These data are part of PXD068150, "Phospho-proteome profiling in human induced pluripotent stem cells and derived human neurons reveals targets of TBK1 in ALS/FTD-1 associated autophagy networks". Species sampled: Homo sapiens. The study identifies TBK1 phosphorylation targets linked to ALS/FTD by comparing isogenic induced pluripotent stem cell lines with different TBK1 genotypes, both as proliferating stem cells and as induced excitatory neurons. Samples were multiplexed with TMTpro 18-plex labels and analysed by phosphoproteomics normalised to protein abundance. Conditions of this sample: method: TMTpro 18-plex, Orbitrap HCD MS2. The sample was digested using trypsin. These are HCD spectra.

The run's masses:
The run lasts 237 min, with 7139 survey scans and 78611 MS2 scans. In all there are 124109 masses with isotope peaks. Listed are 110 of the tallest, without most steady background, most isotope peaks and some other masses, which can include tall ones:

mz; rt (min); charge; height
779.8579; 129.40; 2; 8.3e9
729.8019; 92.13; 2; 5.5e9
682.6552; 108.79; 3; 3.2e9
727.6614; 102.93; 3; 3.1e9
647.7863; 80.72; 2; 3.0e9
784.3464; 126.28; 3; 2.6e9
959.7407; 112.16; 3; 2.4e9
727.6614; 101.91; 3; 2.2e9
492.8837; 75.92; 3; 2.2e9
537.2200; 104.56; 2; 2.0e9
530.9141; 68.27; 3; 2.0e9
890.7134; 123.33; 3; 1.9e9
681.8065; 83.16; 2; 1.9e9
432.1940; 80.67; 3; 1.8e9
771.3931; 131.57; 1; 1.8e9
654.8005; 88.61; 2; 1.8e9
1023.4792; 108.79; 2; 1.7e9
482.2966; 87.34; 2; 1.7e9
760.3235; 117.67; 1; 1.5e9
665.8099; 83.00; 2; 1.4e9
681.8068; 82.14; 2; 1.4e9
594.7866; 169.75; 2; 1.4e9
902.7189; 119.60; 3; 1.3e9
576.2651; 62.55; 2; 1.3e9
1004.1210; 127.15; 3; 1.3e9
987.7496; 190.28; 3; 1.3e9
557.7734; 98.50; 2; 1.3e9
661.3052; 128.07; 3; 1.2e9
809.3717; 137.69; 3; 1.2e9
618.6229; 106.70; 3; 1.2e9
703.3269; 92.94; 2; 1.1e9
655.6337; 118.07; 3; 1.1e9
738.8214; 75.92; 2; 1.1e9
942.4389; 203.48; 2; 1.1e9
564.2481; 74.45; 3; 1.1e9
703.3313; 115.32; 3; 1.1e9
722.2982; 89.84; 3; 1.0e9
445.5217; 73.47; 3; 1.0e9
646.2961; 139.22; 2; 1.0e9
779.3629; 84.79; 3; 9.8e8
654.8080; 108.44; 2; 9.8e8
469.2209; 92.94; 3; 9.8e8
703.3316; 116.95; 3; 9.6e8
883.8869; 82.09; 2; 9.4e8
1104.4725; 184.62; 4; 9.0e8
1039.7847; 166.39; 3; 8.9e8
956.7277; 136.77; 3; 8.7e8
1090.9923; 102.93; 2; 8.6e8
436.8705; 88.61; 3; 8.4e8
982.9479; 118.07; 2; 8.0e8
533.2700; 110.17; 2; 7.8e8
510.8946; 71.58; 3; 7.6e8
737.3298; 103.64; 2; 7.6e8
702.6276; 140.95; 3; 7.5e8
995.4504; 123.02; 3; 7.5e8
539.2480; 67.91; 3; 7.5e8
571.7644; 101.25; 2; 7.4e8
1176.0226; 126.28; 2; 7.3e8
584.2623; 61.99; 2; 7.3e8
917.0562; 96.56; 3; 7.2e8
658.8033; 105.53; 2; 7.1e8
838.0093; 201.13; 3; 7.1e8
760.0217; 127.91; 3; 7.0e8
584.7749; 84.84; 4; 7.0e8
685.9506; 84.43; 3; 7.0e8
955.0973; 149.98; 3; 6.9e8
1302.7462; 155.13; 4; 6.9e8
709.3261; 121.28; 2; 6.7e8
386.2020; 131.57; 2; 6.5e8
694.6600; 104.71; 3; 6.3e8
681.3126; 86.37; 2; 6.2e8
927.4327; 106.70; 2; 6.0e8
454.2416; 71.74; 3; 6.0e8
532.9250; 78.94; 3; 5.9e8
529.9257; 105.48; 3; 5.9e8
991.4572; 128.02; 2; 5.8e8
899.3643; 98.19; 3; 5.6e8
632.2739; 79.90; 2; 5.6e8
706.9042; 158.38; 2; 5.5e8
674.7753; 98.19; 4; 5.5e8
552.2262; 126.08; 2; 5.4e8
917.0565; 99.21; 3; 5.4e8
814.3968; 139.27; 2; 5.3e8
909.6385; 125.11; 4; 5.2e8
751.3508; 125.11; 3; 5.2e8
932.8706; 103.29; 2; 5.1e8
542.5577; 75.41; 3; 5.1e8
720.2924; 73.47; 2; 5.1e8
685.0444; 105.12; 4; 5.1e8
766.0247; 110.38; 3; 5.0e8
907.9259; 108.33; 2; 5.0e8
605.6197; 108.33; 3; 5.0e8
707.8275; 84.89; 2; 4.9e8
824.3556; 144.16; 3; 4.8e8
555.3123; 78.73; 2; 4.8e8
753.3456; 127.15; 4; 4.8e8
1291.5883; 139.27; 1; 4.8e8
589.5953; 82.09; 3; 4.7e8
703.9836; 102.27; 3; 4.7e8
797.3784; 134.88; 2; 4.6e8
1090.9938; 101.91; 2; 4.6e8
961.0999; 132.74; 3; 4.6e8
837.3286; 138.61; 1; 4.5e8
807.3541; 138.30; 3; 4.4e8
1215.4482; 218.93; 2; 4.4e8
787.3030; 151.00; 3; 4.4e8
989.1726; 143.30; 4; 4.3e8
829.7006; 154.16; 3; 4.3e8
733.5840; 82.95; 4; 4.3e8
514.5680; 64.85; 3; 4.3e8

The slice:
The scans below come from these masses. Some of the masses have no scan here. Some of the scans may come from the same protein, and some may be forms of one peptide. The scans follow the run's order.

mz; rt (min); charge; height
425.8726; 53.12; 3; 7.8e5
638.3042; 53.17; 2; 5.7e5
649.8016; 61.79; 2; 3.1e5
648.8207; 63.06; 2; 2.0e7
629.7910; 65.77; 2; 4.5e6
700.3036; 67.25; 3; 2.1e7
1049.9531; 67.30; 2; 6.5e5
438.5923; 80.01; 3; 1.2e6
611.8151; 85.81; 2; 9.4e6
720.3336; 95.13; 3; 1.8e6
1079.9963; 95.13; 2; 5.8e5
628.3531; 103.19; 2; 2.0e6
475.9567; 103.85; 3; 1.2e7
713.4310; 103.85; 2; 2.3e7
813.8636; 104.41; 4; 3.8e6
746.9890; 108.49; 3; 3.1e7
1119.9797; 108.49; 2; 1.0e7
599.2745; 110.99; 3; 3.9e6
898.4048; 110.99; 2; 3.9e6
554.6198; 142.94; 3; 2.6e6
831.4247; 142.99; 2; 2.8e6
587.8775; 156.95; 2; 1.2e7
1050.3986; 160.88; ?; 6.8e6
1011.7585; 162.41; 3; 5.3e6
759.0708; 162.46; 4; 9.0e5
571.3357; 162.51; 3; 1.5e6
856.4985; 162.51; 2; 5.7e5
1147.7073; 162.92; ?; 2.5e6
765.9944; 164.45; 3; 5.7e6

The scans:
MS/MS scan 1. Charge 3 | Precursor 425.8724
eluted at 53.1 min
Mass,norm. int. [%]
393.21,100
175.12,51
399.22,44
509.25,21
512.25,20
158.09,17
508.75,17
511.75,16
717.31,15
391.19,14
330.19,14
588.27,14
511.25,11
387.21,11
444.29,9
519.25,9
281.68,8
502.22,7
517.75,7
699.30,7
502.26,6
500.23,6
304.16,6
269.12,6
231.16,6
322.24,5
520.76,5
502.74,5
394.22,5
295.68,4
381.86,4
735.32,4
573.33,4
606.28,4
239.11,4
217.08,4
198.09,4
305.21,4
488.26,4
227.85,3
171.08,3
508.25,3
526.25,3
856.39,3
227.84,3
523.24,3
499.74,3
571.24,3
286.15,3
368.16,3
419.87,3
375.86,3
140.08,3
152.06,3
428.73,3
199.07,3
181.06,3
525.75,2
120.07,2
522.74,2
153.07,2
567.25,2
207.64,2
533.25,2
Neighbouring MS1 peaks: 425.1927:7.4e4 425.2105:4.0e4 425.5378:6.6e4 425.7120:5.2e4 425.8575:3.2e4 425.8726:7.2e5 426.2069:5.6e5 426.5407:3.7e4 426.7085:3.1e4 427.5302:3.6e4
Leading candidate: (tmtpro)-RES(ph)QSER (very likely)
From: Serine/threonine-protein kinase MRCK alpha (CDC42BPA, Q5VT25)
Marked peaks: 158.09 (y1-NH3); 175.12 (y1); 199.07 (internal SE-H2O); 217.08 (internal SE); 231.16 (b1++); 286.15 (y2-H2O); 295.68 (b2++); 304.16 (y2); 305.21 (intact tag); 330.19 (b3-H3PO4++); 391.19 (y3); 393.21 (prec-H3PO4+++); 394.22 (b4-H3PO4++); 419.87 (prec-H2O+++); 502.22 (y4-NH3); 502.26 (b6-H3PO4++); 519.25 (y4); 573.33 (b2-NH3); 588.27 (y5-H3PO4); 717.31 (y6-H3PO4)

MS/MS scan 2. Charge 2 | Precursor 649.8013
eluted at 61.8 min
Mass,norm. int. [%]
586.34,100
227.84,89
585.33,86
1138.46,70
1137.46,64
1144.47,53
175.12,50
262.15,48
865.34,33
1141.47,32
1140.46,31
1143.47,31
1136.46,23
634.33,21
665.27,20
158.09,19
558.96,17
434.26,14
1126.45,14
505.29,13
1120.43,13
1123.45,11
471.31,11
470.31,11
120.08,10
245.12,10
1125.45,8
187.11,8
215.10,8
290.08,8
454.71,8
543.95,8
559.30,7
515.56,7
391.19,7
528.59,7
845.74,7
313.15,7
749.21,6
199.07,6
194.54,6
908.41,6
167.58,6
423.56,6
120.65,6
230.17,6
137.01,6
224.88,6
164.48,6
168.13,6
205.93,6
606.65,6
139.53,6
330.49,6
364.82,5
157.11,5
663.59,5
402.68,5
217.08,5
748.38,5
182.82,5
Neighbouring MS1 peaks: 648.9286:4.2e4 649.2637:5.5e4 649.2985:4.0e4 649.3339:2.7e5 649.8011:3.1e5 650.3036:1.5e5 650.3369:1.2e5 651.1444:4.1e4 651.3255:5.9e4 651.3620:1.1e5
Leading candidate: (tmtpro)-EAENC(cam)ESR (near certain)
From: Structure-specific endonuclease subunit SLX4 (SLX4, Q8IY92)
Marked peaks: 157.11 (y1-H2O); 158.09 (y1-NH3); 175.12 (y1); 245.12 (y2-NH3); 262.15 (y2); 391.19 (y3); 434.26 (b1); 505.29 (b2); 634.33 (b3); 665.27 (y5); 748.38 (b4); 865.34 (y7); 908.41 (b5)

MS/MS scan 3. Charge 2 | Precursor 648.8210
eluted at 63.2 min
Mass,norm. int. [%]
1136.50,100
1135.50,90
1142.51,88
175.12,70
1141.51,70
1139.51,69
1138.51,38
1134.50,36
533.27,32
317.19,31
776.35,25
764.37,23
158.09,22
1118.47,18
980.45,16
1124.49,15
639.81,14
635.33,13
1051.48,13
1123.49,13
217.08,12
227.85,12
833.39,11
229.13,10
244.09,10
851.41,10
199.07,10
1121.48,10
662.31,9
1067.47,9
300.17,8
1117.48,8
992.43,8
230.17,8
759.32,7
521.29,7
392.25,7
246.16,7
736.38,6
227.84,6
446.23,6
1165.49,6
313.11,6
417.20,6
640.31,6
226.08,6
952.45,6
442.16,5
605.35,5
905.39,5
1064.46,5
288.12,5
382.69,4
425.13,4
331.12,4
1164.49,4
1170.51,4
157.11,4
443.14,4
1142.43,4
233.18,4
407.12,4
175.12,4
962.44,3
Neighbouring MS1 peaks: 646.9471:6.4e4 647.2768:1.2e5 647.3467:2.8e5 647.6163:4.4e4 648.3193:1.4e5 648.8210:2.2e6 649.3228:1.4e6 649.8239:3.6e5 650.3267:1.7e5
Leading candidate: (tmtpro)-SENESEAAR (near certain)
From: Vacuolar protein sorting-associated protein 4B (VPS4B, O75351)
Marked peaks: 157.11 (y1-H2O); 158.09 (y1-NH3); 175.12 (y1); 229.13 (y2-NH3); 246.16 (y2); 288.12 (internal SEA); 300.17 (y3-NH3); 313.11 (internal NES-H2O); 317.19 (y3); 331.12 (internal NES); 392.25 (b1); 446.23 (y4); 521.29 (b2); 533.27 (y5); 635.33 (b3); 639.81 (prec-H2O++); 640.31 (prec-NH3++); 662.31 (y6); 736.38 (a4); 759.32 (y7-NH3); 764.37 (b4); 776.35 (y7); 833.39 (b5-H2O); 851.41 (b5); 905.39 (y8); 952.45 (a6); 962.44 (b6-H2O); 980.45 (b6); 1051.48 (b7)

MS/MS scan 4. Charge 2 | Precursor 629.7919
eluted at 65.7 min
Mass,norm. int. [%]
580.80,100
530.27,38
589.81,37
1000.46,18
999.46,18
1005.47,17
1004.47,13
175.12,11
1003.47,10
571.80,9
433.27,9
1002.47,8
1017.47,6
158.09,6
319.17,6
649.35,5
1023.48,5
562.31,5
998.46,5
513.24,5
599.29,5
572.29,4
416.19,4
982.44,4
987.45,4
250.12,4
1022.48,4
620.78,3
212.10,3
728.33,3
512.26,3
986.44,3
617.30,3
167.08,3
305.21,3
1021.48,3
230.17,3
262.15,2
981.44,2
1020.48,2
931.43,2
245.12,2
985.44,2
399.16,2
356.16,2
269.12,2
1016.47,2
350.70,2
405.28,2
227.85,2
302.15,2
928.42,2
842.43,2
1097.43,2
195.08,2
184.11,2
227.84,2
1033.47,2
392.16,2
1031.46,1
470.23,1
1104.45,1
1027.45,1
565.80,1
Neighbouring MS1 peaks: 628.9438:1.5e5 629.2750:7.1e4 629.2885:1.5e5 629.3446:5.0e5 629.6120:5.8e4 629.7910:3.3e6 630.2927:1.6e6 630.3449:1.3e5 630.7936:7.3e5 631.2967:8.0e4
Leading candidate: (tmtpro)-QES(ph)PNGSR (near certain)
From: Kinesin-like protein KIF23 (KIF23, Q02241)
Marked peaks: 158.09 (y1-NH3); 175.12 (y1); 184.11 (internal PN-CO); 212.10 (internal PN); 245.12 (y2-NH3); 262.15 (y2); 269.12 (internal PNG); 302.15 (y3-NH3); 305.21 (intact tag); 319.17 (y3); 356.16 (internal PNGS); 405.28 (a1); 416.19 (y4-NH3); 433.27 (b1); 512.26 (y5-H2O); 513.24 (y5-NH3); 530.27 (y5); 562.31 (b2); 580.80 (prec-H3PO4++); 599.29 (y6-H3PO4); 620.78 (prec-H2O++); 728.33 (y7-H3PO4); 842.43 (b5-H3PO4)

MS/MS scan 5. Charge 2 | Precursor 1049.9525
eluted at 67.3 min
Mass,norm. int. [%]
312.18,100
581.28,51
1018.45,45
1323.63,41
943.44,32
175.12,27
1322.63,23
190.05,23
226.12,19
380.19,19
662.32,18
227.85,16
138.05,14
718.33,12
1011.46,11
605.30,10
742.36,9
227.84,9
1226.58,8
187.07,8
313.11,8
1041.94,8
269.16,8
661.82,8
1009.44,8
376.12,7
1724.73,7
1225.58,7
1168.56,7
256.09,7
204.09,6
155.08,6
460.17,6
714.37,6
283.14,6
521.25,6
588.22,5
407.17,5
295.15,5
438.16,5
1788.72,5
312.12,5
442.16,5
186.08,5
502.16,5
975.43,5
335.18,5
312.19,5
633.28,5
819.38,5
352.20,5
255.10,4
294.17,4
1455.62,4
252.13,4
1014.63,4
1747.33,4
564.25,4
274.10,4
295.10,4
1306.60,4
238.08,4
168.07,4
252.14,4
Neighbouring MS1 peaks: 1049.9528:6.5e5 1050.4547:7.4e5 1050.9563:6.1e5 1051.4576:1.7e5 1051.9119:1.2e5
Leading candidate: (ac)-M(ox)EGSGEQPGPQPQHPGDHR (near certain)
From: tRNA (adenine(58)-N(1))-methyltransferase non-catalytic subunit TRM6 (TRMT6, Q9UJA5)
Marked peaks: 155.08 (internal PG); 175.12 (y1); 187.07 (internal EG); 190.05 (b1); 226.12 (internal QP); 252.13 (internal PGP); 255.10 (b2-CH4SO); 256.09 (internal EGS-H2O); 274.10 (internal EGS); 283.14 (internal QPG); 294.17 (y2-H2O); 295.15 (y2-NH3); 312.12 (b3-CH4SO); 312.18 (y2); 376.12 (b3); 380.19 (internal QPGP); 407.17 (internal HPGD); 502.16 (b5-H2O); 564.25 (y5-NH3); 581.28 (y5); 605.30 (internal PGPQPQ); 661.82 (y12++); 718.33 (y6); 943.44 (y8); 1168.56 (y10); 1225.58 (y11); 1226.58 (y11 iso1); 1322.63 (y12)

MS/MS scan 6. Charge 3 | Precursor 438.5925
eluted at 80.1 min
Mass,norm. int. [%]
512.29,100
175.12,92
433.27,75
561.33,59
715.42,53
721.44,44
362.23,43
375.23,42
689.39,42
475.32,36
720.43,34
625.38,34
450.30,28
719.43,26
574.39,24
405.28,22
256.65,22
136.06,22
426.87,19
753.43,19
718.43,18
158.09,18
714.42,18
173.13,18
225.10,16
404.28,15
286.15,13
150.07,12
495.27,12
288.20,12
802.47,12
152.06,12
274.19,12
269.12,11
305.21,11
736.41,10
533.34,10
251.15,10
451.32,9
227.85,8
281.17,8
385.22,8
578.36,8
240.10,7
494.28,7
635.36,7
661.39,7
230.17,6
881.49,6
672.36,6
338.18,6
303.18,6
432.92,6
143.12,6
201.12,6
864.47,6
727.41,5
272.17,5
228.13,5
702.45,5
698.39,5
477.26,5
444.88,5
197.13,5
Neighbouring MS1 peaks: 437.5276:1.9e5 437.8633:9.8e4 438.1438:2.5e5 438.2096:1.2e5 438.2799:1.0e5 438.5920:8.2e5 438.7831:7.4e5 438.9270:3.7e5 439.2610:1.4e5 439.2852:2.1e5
Leading candidate: (tmtpro)-GAQQIHSIR (near certain)
From: Transcriptional repressor p66-alpha (GATAD2A, Q86YP4)
Marked peaks: 158.09 (y1-NH3); 173.13 (internal SI-CO); 175.12 (y1); 201.12 (internal SI); 225.10 (internal HS); 251.15 (internal IH); 256.65 (y4++); 288.20 (y2); 305.21 (intact tag); 338.18 (internal IHS); 362.23 (b1); 375.23 (y3); 405.28 (a2); 432.92 (prec-NH3+++); 433.27 (b2); 494.28 (y4-H2O); 495.27 (y4-NH3); 512.29 (y4); 533.34 (a3); 561.33 (b3); 625.38 (y5); 661.39 (a4); 672.36 (b4-NH3); 689.39 (b4); 736.41 (y6-NH3); 753.43 (y6); 802.47 (b5); 864.47 (y7-NH3); 881.49 (y7)

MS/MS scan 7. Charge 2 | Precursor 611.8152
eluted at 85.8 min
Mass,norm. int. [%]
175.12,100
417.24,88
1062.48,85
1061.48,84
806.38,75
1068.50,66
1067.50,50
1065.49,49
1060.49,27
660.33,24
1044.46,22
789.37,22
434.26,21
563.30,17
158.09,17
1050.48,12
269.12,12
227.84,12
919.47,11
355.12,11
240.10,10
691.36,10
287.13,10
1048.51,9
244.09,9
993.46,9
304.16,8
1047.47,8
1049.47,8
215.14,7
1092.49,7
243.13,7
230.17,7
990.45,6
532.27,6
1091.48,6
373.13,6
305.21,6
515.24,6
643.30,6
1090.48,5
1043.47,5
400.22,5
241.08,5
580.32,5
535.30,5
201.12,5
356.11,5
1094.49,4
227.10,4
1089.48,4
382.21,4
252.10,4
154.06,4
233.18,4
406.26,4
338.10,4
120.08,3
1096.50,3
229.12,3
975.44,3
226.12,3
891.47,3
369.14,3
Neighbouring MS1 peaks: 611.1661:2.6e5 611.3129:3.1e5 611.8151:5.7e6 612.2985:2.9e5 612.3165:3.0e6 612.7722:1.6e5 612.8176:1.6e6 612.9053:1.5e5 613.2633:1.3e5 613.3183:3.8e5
Leading candidate: (tmtpro)-EEQDLER (near certain)
From: Uroporphyrinogen decarboxylase (UROD, P06132) (or a close relative)
Marked peaks: 158.09 (y1-NH3); 175.12 (y1); 201.12 (internal DL-CO); 215.14 (internal LE-CO); 229.12 (internal DL); 243.13 (internal LE); 244.09 (internal QD); 287.13 (y2-NH3); 304.16 (y2); 305.21 (intact tag); 355.12 (internal EQD-H2O); 373.13 (internal EQD); 400.22 (y3-NH3); 406.26 (a1); 417.24 (y3); 434.26 (b1); 515.24 (y4-NH3); 532.27 (y4); 535.30 (a2); 563.30 (b2); 643.30 (y5-NH3); 660.33 (y5); 691.36 (b3); 789.37 (y6); 806.38 (b4); 891.47 (a5); 919.47 (b5); 1048.51 (b6)

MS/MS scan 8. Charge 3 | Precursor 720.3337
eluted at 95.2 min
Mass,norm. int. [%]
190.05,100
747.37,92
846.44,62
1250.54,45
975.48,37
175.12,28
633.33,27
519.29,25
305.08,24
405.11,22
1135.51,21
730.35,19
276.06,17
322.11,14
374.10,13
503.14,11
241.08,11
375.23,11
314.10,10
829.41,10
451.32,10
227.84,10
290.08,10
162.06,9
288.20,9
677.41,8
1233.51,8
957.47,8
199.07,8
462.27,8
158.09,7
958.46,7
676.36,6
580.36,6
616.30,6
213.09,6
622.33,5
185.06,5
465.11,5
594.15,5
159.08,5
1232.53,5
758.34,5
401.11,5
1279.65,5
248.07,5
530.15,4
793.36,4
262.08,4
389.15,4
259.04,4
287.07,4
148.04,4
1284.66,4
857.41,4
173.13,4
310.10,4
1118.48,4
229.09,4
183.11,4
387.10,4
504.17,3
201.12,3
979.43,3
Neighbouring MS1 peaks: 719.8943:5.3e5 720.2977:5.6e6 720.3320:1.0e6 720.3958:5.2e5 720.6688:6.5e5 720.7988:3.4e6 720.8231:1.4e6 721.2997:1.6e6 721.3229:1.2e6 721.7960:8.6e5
Leading candidate: (tmtpro)-GNDSDGEGESDDPEK(tmtpro) (very likely)
From: Vacuolar protein sorting-associated protein 4B (VPS4B, O75351)
Marked peaks: 451.32 (y1); 580.36 (y2); 677.41 (y3); 793.36 (b5); 979.43 (b7)

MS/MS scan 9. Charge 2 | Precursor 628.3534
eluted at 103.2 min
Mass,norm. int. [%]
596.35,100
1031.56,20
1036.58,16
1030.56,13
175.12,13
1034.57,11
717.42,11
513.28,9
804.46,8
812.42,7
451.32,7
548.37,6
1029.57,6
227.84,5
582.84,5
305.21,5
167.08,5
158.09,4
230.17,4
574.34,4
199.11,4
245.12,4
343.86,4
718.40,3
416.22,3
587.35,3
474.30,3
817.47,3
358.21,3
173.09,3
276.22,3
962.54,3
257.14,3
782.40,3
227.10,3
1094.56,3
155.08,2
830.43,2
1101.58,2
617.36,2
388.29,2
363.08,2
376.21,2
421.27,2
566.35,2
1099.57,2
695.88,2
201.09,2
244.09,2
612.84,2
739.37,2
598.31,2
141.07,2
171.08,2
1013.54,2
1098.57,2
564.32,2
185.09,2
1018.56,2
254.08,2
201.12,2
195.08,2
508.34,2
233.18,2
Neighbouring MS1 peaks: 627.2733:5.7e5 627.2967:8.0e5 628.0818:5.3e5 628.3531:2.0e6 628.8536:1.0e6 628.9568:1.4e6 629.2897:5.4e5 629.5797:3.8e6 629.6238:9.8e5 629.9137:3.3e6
Leading candidate: (tmtpro)-M(ox)SAATVLSR (very likely)
From: Transcriptional repressor p66-alpha (GATAD2A, Q86YP4)
Marked peaks: 158.09 (y1-NH3); 175.12 (y1); 245.12 (y2-NH3); 305.21 (intact tag); 358.21 (y3-NH3); 474.30 (y4); 596.35 (prec-CH4SO++); 617.36 (b4-CH4SO); 717.42 (y7); 718.40 (b5-CH4SO); 782.40 (b5); 804.46 (y8); 817.47 (b6-CH4SO)

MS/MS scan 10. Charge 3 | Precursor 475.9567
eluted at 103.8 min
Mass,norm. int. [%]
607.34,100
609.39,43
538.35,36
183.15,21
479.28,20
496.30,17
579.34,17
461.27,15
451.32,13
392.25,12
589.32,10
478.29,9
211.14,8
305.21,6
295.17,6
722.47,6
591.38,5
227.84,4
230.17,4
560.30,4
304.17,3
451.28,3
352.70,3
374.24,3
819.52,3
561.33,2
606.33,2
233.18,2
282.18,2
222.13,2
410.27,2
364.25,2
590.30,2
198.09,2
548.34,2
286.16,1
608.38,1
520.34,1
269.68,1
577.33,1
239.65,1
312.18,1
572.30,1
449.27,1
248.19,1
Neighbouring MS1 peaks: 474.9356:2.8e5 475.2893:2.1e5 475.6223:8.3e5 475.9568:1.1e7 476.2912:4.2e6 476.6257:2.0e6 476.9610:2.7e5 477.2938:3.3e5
Leading candidate: (tmtpro)-SSQPLASK(tmtpro) (near certain)
From: High mobility group protein HMG-I/HMG-Y (HMGA1, P17096)
Marked peaks: 183.15 (internal PL-CO); 211.14 (internal PL); 269.68 (y2++); 282.18 (internal PLA); 305.21 (intact tag); 364.25 (a1); 392.25 (b1); 410.27 (y5++); 451.28 (a2); 451.32 (y1); 461.27 (b2-H2O); 479.28 (b2); 520.34 (y2-H2O); 538.35 (y2); 579.34 (a3); 589.32 (b3-H2O); 590.30 (b3-NH3); 591.38 (y3-H2O); 607.34 (b3); 609.39 (y3); 722.47 (y4); 819.52 (y5)

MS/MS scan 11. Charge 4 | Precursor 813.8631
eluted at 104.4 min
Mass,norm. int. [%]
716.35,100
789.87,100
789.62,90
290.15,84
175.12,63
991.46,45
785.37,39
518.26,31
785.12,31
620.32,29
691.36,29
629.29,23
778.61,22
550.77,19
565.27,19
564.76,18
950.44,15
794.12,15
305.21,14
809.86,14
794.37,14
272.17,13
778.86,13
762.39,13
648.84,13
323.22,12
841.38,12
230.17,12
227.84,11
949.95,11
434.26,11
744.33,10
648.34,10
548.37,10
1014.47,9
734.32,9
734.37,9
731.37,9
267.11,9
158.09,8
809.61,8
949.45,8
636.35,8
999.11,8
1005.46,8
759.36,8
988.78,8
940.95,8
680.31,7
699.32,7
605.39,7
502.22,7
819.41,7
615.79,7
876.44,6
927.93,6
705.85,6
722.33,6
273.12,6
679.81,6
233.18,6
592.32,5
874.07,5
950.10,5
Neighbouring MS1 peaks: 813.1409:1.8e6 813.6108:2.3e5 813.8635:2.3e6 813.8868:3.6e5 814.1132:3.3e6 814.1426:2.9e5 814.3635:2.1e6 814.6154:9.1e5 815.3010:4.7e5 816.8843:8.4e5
Leading candidate: (tmtpro)-EGEAAGGDHETESTS(ph)DK(tmtpro)ETDIDDR (toss-up) / (tmtpro)-EGEAAGGDHETES(ph)TSDK(tmtpro)ETDIDDR (toss-up) / (tmtpro)-EGEAAGGDHETEST(ph)SDK(tmtpro)ETDIDDR (long shot)
Same sequence; the site is what is uncertain.
From: Phosphatidate cytidylyltransferase 1 (CDS1, Q92903)
Marked peaks (first sequence): 158.09 (y1-NH3); 175.12 (y1); 273.12 (y2-NH3); 290.15 (y2); 305.21 (intact tag); 434.26 (b1); 518.26 (y4); 564.76 (b9++); 565.27 (b9++ iso1); 592.32 (a3); 620.32 (b3); 629.29 (b10++); 648.34 (y8++); 648.84 (y8++ iso1); 679.81 (b11++); 680.31 (b11++ iso1); 691.36 (b4); 705.85 (y9++); 744.33 (b12++); 762.39 (b5); 809.61 (prec-NH3++++); 809.86 (prec-NH3++++ iso1); 819.41 (b6); 876.44 (b7); 949.45 (y14-H3PO4++); 949.95 (y14-H3PO4++ iso1); 950.44 (y14-H3PO4++ iso2); 991.46 (b8)

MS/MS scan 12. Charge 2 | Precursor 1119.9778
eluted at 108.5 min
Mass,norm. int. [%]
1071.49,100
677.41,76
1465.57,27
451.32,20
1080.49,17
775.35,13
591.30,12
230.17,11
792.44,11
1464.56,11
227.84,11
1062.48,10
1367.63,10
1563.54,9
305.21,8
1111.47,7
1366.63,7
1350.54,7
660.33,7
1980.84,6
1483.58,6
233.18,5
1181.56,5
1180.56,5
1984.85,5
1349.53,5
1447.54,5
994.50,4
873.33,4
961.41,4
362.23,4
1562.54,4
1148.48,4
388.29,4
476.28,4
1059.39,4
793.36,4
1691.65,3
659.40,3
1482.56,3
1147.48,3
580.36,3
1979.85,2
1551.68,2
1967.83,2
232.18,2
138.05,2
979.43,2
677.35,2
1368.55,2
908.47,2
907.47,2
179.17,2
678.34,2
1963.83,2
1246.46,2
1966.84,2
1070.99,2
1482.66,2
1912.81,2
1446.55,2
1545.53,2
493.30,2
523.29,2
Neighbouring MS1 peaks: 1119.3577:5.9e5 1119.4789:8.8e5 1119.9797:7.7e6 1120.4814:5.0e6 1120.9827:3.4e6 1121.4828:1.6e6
Compared with scan 8, the neutral mass is about 79.96 Da heavier. Shared peaks include scan 8's y1, y2 and y3. Shifted by that mass: that scan's b5 to 873.33, b7 to 1059.39.
Leading candidate: (tmtpro)-GNDS(ph)DGEGESDDPEK(tmtpro) (near certain)
From: Vacuolar protein sorting-associated protein 4B (VPS4B, O75351)
Marked peaks: 305.21 (intact tag); 362.23 (b1); 451.32 (y1); 476.28 (b2); 580.36 (y2); 591.30 (b3); 659.40 (y3-H2O); 660.33 (b4-H3PO4); 677.41 (y3); 775.35 (b5-H3PO4); 792.44 (y4); 873.33 (b5); 907.47 (y5); 908.47 (y5 iso1); 961.41 (b7-H3PO4); 994.50 (y6); 1059.39 (b7); 1070.99 (prec-H3PO4++); 1111.47 (prec-NH3++); 1147.48 (b9-H3PO4); 1180.56 (y8); 1181.56 (y8 iso1); 1349.53 (b11-H3PO4); 1350.54 (b11-H3PO4 iso1); 1366.63 (y10); 1367.63 (y10 iso1); 1464.56 (b12-H3PO4); 1562.54 (b12)

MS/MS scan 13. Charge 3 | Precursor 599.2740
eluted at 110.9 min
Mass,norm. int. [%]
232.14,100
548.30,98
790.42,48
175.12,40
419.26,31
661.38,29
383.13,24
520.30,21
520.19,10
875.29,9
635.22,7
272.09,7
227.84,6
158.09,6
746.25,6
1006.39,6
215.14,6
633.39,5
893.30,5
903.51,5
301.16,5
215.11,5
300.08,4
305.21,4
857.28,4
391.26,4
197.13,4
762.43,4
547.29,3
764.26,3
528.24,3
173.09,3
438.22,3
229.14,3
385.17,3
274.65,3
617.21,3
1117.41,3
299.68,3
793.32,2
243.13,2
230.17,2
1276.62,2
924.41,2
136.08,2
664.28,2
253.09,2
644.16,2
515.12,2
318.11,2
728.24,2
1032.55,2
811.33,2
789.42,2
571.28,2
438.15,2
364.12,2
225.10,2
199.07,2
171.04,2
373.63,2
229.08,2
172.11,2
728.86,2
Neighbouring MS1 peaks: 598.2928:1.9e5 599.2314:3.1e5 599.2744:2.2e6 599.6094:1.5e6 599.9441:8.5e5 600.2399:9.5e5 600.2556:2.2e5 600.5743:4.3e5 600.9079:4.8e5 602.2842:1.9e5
Leading candidate: (tmtpro)-NEIEIEEDHC(triox)GR (very likely)
From: Kinesin-like protein KIF23 (KIF23, Q02241)
Marked peaks: 158.09 (y1-NH3); 175.12 (y1); 215.11 (y2-NH3); 215.14 (internal EI-CO); 225.10 (internal DH-CO); 232.14 (y2); 243.13 (internal EI); 253.09 (internal DH); 305.21 (intact tag); 318.11 (y5++); 373.63 (y6-H2O++); 383.13 (y3); 391.26 (a1); 419.26 (b1); 438.15 (y7-H2O++); 520.19 (y4); 520.30 (a2); 548.30 (b2); 617.21 (y5-H2O); 633.39 (a3); 635.22 (y5); 661.38 (b3); 746.25 (y6-H2O); 762.43 (a4); 764.26 (y6); 790.42 (b4); 875.29 (y7-H2O); 893.30 (y7); 903.51 (b5); 1006.39 (y8); 1032.55 (b6); 1117.41 (y9-H2O); 1276.62 (b8)

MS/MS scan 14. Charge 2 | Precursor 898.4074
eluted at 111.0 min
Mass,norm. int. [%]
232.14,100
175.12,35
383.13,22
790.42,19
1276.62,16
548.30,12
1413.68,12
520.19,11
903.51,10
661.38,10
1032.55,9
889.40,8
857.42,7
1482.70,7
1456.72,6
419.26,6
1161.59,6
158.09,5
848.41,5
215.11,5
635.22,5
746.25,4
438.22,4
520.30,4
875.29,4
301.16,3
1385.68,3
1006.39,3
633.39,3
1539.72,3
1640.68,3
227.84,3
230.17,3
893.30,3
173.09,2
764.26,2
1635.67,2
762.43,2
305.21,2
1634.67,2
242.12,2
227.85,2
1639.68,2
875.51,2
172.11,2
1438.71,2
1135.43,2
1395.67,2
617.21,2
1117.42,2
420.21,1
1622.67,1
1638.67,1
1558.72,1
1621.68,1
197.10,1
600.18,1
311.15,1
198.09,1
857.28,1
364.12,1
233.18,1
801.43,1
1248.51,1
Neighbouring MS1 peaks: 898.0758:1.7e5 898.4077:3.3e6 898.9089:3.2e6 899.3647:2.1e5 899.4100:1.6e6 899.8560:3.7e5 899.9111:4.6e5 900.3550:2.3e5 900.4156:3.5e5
The same neutral mass as scan 13, at another charge and at about the same time. The peaks in common include that scan's y1, y2, y3, y4, y5, y6, y7 and y8.
Leading candidate: (tmtpro)-NEIEIEEDHC(triox)GR (very likely)
From: Kinesin-like protein KIF23 (KIF23, Q02241)
Marked peaks: 158.09 (y1-NH3); 175.12 (y1); 215.11 (y2-NH3); 232.14 (y2); 305.21 (intact tag); 383.13 (y3); 419.26 (b1); 520.19 (y4); 520.30 (a2); 548.30 (b2); 617.21 (y5-H2O); 633.39 (a3); 635.22 (y5); 661.38 (b3); 746.25 (y6-H2O); 762.43 (a4); 764.26 (y6); 790.42 (b4); 875.29 (y7-H2O); 875.51 (a5); 889.40 (prec-H2O++); 893.30 (y7); 903.51 (b5); 1006.39 (y8); 1032.55 (b6); 1117.42 (y9-H2O); 1135.43 (y9); 1161.59 (b7); 1248.51 (y10); 1276.62 (b8); 1385.68 (a9); 1395.67 (b9-H2O); 1413.68 (b9); 1621.68 (b11)

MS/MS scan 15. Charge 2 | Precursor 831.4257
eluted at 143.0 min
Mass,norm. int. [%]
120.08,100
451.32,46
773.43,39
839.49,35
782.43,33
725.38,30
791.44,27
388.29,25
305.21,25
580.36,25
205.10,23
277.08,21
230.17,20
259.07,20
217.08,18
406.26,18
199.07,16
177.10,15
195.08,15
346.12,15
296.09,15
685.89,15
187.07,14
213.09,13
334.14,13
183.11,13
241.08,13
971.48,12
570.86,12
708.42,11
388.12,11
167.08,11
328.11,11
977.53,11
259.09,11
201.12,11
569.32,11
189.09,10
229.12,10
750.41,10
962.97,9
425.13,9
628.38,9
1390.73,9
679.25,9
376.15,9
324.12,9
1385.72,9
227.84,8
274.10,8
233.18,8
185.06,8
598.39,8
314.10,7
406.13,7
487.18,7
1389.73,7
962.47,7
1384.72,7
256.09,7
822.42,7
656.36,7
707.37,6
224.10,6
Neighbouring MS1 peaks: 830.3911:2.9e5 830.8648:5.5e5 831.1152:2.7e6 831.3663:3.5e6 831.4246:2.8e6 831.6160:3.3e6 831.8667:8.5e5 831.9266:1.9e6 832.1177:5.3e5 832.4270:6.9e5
Leading candidate: (tmtpro)-TYSS(ph)PGSFK(tmtpro) (near certain)
From: Zinc finger CCHC domain-containing protein 7 (ZCCHC7, Q8N3Z6)
Marked peaks: 120.08 (imm F); 305.21 (intact tag); 406.26 (b1); 451.32 (y1); 569.32 (b2); 598.39 (y2); 656.36 (b3); 725.38 (b4-H3PO4); 782.43 (prec-H3PO4++); 822.42 (prec-H2O++); 839.49 (y5)

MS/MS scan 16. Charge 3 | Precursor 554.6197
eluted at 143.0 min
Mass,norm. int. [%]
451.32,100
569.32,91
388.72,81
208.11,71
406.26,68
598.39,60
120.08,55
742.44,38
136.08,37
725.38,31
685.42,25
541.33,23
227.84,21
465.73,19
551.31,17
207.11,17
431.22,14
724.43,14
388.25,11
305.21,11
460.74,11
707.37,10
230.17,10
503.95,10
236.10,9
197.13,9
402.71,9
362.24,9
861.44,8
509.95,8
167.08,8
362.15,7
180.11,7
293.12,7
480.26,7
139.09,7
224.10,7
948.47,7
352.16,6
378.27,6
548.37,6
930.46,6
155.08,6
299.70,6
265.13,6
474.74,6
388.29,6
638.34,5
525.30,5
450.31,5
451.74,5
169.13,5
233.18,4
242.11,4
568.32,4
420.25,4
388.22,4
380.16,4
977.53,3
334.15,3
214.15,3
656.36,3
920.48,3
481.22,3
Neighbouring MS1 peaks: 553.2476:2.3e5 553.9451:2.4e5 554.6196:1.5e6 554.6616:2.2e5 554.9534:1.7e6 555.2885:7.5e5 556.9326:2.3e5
The same neutral mass as scan 15, at another charge and at about the same time. Recurring here: that scan's b1, b2, b3, y1 and y2.
Leading candidate: (tmtpro)-TYSS(ph)PGSFK(tmtpro) (near certain)
From: Zinc finger CCHC domain-containing protein 7 (ZCCHC7, Q8N3Z6)
Marked peaks: 120.08 (imm F); 136.08 (imm Y); 155.08 (internal PG); 224.10 (internal PGS-H2O); 242.11 (internal PGS); 299.70 (y2++); 305.21 (intact tag); 378.27 (a1); 406.26 (b1); 420.25 (y5++); 451.32 (y1); 541.33 (a2); 551.31 (b2-H2O); 569.32 (b2); 598.39 (y2); 638.34 (b3-H2O); 656.36 (b3); 685.42 (y3); 724.43 (y4-H2O); 725.38 (b4-H3PO4); 742.44 (y4)

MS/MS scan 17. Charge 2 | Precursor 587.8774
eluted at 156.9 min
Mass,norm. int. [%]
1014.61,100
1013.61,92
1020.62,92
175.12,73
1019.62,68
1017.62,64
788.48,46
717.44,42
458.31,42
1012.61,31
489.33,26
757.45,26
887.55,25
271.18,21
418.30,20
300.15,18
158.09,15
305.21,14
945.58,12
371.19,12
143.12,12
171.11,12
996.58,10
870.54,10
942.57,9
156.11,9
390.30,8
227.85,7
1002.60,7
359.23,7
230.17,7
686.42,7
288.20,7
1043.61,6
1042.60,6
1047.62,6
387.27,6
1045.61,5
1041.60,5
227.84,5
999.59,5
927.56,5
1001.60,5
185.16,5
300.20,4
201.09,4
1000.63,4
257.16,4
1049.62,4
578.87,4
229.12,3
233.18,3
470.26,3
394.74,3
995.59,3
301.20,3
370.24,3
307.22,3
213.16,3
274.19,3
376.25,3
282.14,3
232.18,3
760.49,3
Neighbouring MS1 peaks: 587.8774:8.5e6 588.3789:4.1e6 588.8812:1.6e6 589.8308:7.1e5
Leading candidate: (tmtpro)-LAVEAVLR (very likely)
From: T-complex protein 1 subunit beta (CCT2, P78371)
Marked peaks: 158.09 (y1-NH3); 175.12 (y1); 271.18 (y2-NH3); 282.14 (internal AVE-H2O); 288.20 (y2); 300.15 (internal AVE); 305.21 (intact tag); 370.24 (y3-NH3); 371.19 (internal AVEA); 387.27 (y3); 390.30 (a1); 418.30 (b1); 458.31 (y4); 489.33 (b2); 578.87 (prec-H2O++); 686.42 (y6); 717.44 (b4); 757.45 (y7); 760.49 (a5); 788.48 (b5); 887.55 (b6); 1000.63 (b7)

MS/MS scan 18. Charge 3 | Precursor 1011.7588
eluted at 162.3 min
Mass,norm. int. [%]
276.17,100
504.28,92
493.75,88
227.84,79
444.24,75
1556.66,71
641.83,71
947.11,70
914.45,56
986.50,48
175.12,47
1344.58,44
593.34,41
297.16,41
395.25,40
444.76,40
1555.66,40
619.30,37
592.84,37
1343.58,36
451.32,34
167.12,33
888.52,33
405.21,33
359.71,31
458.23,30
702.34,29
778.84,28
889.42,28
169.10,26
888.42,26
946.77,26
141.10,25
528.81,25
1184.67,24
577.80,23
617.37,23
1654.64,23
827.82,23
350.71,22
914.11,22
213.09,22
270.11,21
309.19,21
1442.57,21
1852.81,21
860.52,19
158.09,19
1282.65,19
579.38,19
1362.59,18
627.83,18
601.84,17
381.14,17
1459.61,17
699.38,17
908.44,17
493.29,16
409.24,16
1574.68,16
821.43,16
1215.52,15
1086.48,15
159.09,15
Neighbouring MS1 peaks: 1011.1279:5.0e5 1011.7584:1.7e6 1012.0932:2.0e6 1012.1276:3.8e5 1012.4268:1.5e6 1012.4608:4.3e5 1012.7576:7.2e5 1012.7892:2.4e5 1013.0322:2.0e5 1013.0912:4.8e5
Leading candidate: (tmtpro)-RSS(ph)TVAPAQPDGAES(ph)EWT(ph)DVETR (toss-up) / (tmtpro)-RS(ph)STVAPAQPDGAES(ph)EWT(ph)DVETR (long shot)
Same sequence; the site is what is uncertain.
From: Kinesin-like protein KIF23 (KIF23, Q02241)
Marked peaks (first sequence): 141.10 (internal AP-CO); 158.09 (y1-NH3); 159.09 (imm W); 169.10 (internal AP); 175.12 (y1); 213.09 (internal PD); 270.11 (internal PDG); 276.17 (y2); 297.16 (internal PAQ); 309.19 (b3-H3PO4++); 359.71 (b4-H3PO4++); 405.21 (y3); 409.24 (b5-H3PO4++); 444.76 (b6-H3PO4++); 458.23 (b5++); 493.29 (b7-H3PO4++); 493.75 (b6++); 504.28 (y4); 528.81 (b8-H3PO4++); 577.80 (b8++); 592.84 (b9-H3PO4++); 593.34 (b9-H3PO4++ iso1); 617.37 (b3-H3PO4); 619.30 (y5); 641.83 (b9++); 702.34 (y6-H3PO4); 888.42 (y7-H3PO4); 888.52 (b6-H3PO4); 889.42 (y7-H3PO4 iso1); 986.50 (b6); 1184.67 (b9-H3PO4); 1282.65 (b9)

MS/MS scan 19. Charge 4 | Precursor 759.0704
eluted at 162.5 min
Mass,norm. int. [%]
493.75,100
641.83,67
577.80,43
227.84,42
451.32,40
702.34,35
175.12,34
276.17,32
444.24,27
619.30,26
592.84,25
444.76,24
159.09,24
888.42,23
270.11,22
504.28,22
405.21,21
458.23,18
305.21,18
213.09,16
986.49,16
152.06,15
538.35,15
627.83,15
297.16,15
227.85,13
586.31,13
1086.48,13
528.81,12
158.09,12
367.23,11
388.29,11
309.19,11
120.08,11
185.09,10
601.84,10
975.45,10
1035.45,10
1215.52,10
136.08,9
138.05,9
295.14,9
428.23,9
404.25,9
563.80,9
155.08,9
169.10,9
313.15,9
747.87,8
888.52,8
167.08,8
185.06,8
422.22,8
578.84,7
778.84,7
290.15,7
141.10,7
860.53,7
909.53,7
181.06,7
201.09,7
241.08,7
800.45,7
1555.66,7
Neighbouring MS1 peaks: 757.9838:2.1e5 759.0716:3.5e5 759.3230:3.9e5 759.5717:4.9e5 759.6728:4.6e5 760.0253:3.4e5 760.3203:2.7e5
Leading candidate: (tmtpro)-RSS(ph)TVAPAQPDGAES(ph)EWT(ph)DVETR (toss-up) / (tmtpro)-RS(ph)STVAPAQPDGAES(ph)EWT(ph)DVETR (toss-up)
Same sequence; the site is what is uncertain.
From: Kinesin-like protein KIF23 (KIF23, Q02241)
Marked peaks (first sequence): 141.10 (internal AP-CO); 158.09 (y1-NH3); 159.09 (imm W); 169.10 (internal AP); 175.12 (y1); 185.09 (internal PD-CO); 201.09 (internal AE); 213.09 (internal PD); 270.11 (internal PDG); 276.17 (y2); 297.16 (internal PAQ); 305.21 (intact tag); 309.19 (b3-H3PO4++); 405.21 (y3); 444.76 (b6-H3PO4++); 458.23 (b5++); 493.75 (b6++); 504.28 (y4); 528.81 (b8-H3PO4++); 577.80 (b8++); 592.84 (b9-H3PO4++); 619.30 (y5); 641.83 (b9++); 702.34 (y6-H3PO4); 747.87 (b11++); 888.42 (y7-H3PO4); 888.52 (b6-H3PO4); 975.45 (b16-H3PO4++); 986.49 (b6)

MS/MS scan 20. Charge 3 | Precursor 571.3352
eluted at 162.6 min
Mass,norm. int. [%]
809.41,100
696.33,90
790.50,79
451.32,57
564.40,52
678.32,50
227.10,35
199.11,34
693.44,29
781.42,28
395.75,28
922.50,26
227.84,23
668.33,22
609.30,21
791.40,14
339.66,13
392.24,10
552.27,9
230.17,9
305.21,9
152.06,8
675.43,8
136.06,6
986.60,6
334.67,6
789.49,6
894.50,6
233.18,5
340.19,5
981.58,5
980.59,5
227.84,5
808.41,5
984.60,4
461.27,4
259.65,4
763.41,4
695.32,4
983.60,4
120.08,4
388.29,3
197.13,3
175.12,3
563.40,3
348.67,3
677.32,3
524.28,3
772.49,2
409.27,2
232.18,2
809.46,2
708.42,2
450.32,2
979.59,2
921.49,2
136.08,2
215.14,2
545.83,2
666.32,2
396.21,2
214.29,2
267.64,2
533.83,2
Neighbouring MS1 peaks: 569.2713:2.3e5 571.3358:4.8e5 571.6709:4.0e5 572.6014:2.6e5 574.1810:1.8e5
Leading candidate: (tmtpro)-SC(cam)GSLLPELK(tmtpro) (near certain)
From: Leucine-rich PPR motif-containing protein, mitochondrial (LRPPRC, P42704)
Marked peaks: 199.11 (internal PE-CO); 227.10 (internal PE); 305.21 (intact tag); 340.19 (internal LPE); 392.24 (b1); 395.75 (y4++); 451.32 (y1); 524.28 (a2); 552.27 (b2); 564.40 (y2); 609.30 (b3); 668.33 (a4); 675.43 (y3-H2O); 678.32 (b4-H2O); 693.44 (y3); 696.33 (b4); 772.49 (y4-H2O); 781.42 (a5); 790.50 (y4); 791.40 (b5-H2O); 809.41 (b5); 894.50 (a6); 922.50 (b6)

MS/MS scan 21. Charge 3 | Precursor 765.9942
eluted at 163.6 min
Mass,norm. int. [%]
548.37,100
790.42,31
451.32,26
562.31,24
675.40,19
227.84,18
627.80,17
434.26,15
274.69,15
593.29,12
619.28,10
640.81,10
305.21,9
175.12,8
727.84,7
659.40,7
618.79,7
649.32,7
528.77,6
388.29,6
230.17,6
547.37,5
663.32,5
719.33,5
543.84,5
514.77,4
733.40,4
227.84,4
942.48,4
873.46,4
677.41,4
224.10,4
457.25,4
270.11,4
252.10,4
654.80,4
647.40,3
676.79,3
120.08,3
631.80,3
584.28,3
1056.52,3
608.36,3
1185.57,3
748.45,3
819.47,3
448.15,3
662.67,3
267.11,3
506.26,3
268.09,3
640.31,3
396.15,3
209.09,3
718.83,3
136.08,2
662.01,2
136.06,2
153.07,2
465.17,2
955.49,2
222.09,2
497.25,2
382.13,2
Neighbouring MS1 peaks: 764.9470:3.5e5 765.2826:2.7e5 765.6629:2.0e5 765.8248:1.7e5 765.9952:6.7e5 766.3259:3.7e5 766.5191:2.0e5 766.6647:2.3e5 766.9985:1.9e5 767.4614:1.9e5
Leading candidate: (tmtpro)-EQLDT(ph)S(ph)NES(ph)AEPK(tmtpro) (very likely)
From: Tripartite motif-containing protein 44 (TRIM44, Q96DX7)
Marked peaks: 274.69 (y2++); 305.21 (intact tag); 434.26 (b1); 451.32 (y1); 548.37 (y2); 562.31 (b2); 647.40 (a3); 659.40 (y3-H2O); 675.40 (b3); 677.41 (y3); 748.45 (y4); 790.42 (b4); 873.46 (b5-H3PO4)

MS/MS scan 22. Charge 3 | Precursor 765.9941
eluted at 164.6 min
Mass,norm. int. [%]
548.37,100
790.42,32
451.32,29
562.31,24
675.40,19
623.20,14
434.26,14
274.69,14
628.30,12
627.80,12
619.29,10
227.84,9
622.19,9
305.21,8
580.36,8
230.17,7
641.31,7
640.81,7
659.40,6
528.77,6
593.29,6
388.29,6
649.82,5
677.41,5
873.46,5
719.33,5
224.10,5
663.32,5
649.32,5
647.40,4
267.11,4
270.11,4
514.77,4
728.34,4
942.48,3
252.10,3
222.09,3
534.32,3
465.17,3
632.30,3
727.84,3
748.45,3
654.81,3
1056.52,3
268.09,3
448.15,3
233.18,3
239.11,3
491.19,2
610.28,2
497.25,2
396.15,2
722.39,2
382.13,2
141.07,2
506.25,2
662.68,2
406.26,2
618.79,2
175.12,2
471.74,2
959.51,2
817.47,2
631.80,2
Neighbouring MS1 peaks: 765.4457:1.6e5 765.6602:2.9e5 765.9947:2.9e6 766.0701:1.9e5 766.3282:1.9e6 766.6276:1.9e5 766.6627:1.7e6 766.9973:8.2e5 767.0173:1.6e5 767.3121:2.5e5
The same precursor as scan 21. Shared peaks include scan 21's b2, b3, b4, y1, y2, y2++, y3 and y4.
Leading candidate: (tmtpro)-EQLDT(ph)S(ph)NES(ph)AEPK(tmtpro) (very likely)
From: Tripartite motif-containing protein 44 (TRIM44, Q96DX7)
Marked peaks: 274.69 (y2++); 305.21 (intact tag); 406.26 (a1); 434.26 (b1); 451.32 (y1); 534.32 (a2); 548.37 (y2); 562.31 (b2); 647.40 (a3); 659.40 (y3-H2O); 675.40 (b3); 677.41 (y3); 748.45 (y4); 790.42 (b4); 817.47 (y5-H3PO4); 873.46 (b5-H3PO4)

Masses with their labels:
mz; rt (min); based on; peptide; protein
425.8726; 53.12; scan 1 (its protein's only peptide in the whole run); (tmtpro)-RES(ph)QSER; CDC42BPA (rests on one peptide)
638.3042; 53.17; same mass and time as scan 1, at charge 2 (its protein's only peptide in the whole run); (tmtpro)-RES(ph)QSER; CDC42BPA (rests on one peptide)
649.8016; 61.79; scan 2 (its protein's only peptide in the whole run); (tmtpro)-EAENC(cam)ESR; SLX4 (rests on one peptide)
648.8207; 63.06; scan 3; (tmtpro)-SENESEAAR; VPS4B
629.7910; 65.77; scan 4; (tmtpro)-QES(ph)PNGSR; KIF23
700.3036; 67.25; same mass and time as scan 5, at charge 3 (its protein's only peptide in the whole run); (ac)-M(ox)EGSGEQPGPQPQHPGDHR; TRMT6 (rests on one peptide)
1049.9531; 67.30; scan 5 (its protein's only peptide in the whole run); (ac)-M(ox)EGSGEQPGPQPQHPGDHR; TRMT6 (rests on one peptide)
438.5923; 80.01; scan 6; (tmtpro)-GAQQIHSIR; GATAD2A
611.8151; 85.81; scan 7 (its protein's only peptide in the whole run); (tmtpro)-EEQDLER; UROD (or a close relative) (rests on one peptide)
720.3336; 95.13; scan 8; (tmtpro)-GNDSDGEGESDDPEK(tmtpro); VPS4B
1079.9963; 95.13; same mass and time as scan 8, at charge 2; (tmtpro)-GNDSDGEGESDDPEK(tmtpro); VPS4B
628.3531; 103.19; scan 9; (tmtpro)-M(ox)SAATVLSR; GATAD2A
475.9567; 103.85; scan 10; (tmtpro)-SSQPLASK(tmtpro); HMGA1
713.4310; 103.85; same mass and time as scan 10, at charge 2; (tmtpro)-SSQPLASK(tmtpro); HMGA1
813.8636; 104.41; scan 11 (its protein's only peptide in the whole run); (tmtpro)-EGEAAGGDHETESTS(ph)DK(tmtpro)ETDIDDR (site uncertain); CDS1 (rests on one peptide)
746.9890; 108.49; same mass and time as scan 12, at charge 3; (tmtpro)-GNDS(ph)DGEGESDDPEK(tmtpro); VPS4B
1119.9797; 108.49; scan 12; (tmtpro)-GNDS(ph)DGEGESDDPEK(tmtpro); VPS4B
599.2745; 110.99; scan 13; (tmtpro)-NEIEIEEDHC(triox)GR; KIF23
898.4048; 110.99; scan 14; (tmtpro)-NEIEIEEDHC(triox)GR; KIF23
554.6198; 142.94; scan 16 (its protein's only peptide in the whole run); (tmtpro)-TYSS(ph)PGSFK(tmtpro); ZCCHC7 (rests on one peptide)
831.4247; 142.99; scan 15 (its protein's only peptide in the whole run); (tmtpro)-TYSS(ph)PGSFK(tmtpro); ZCCHC7 (rests on one peptide)
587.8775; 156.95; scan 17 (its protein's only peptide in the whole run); (tmtpro)-LAVEAVLR; CCT2 (rests on one peptide)
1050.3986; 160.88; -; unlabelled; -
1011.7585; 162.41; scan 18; (tmtpro)-RSS(ph)TVAPAQPDGAES(ph)EWT(ph)DVETR (site uncertain); KIF23
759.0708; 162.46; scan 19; (tmtpro)-RSS(ph)TVAPAQPDGAES(ph)EWT(ph)DVETR (site uncertain); KIF23
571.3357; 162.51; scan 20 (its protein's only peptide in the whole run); (tmtpro)-SC(cam)GSLLPELK(tmtpro); LRPPRC (rests on one peptide)
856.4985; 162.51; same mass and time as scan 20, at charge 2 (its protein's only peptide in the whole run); (tmtpro)-SC(cam)GSLLPELK(tmtpro); LRPPRC (rests on one peptide)
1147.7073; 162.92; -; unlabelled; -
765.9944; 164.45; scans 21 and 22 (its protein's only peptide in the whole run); (tmtpro)-EQLDT(ph)S(ph)NES(ph)AEPK(tmtpro); TRIM44 (rests on one peptide)

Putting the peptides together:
- Scans 3, 8 and 12: 2 peptides of Vacuolar protein sorting-associated protein 4B (VPS4B, O75351). These scans cover residues 99-113 and 244-252 of its 444 residues.
- Scans 4, 13, 14, 18 and 19: 3 peptides of Kinesin-like protein KIF23 (KIF23, Q02241). These scans cover residues 782-793, 900-907 and 910-932 of its 960 residues.
- Scans 6 and 9: 2 peptides of Transcriptional repressor p66-alpha (GATAD2A, Q86YP4). These scans cover residues 250-258 and 404-412 of its 633 residues.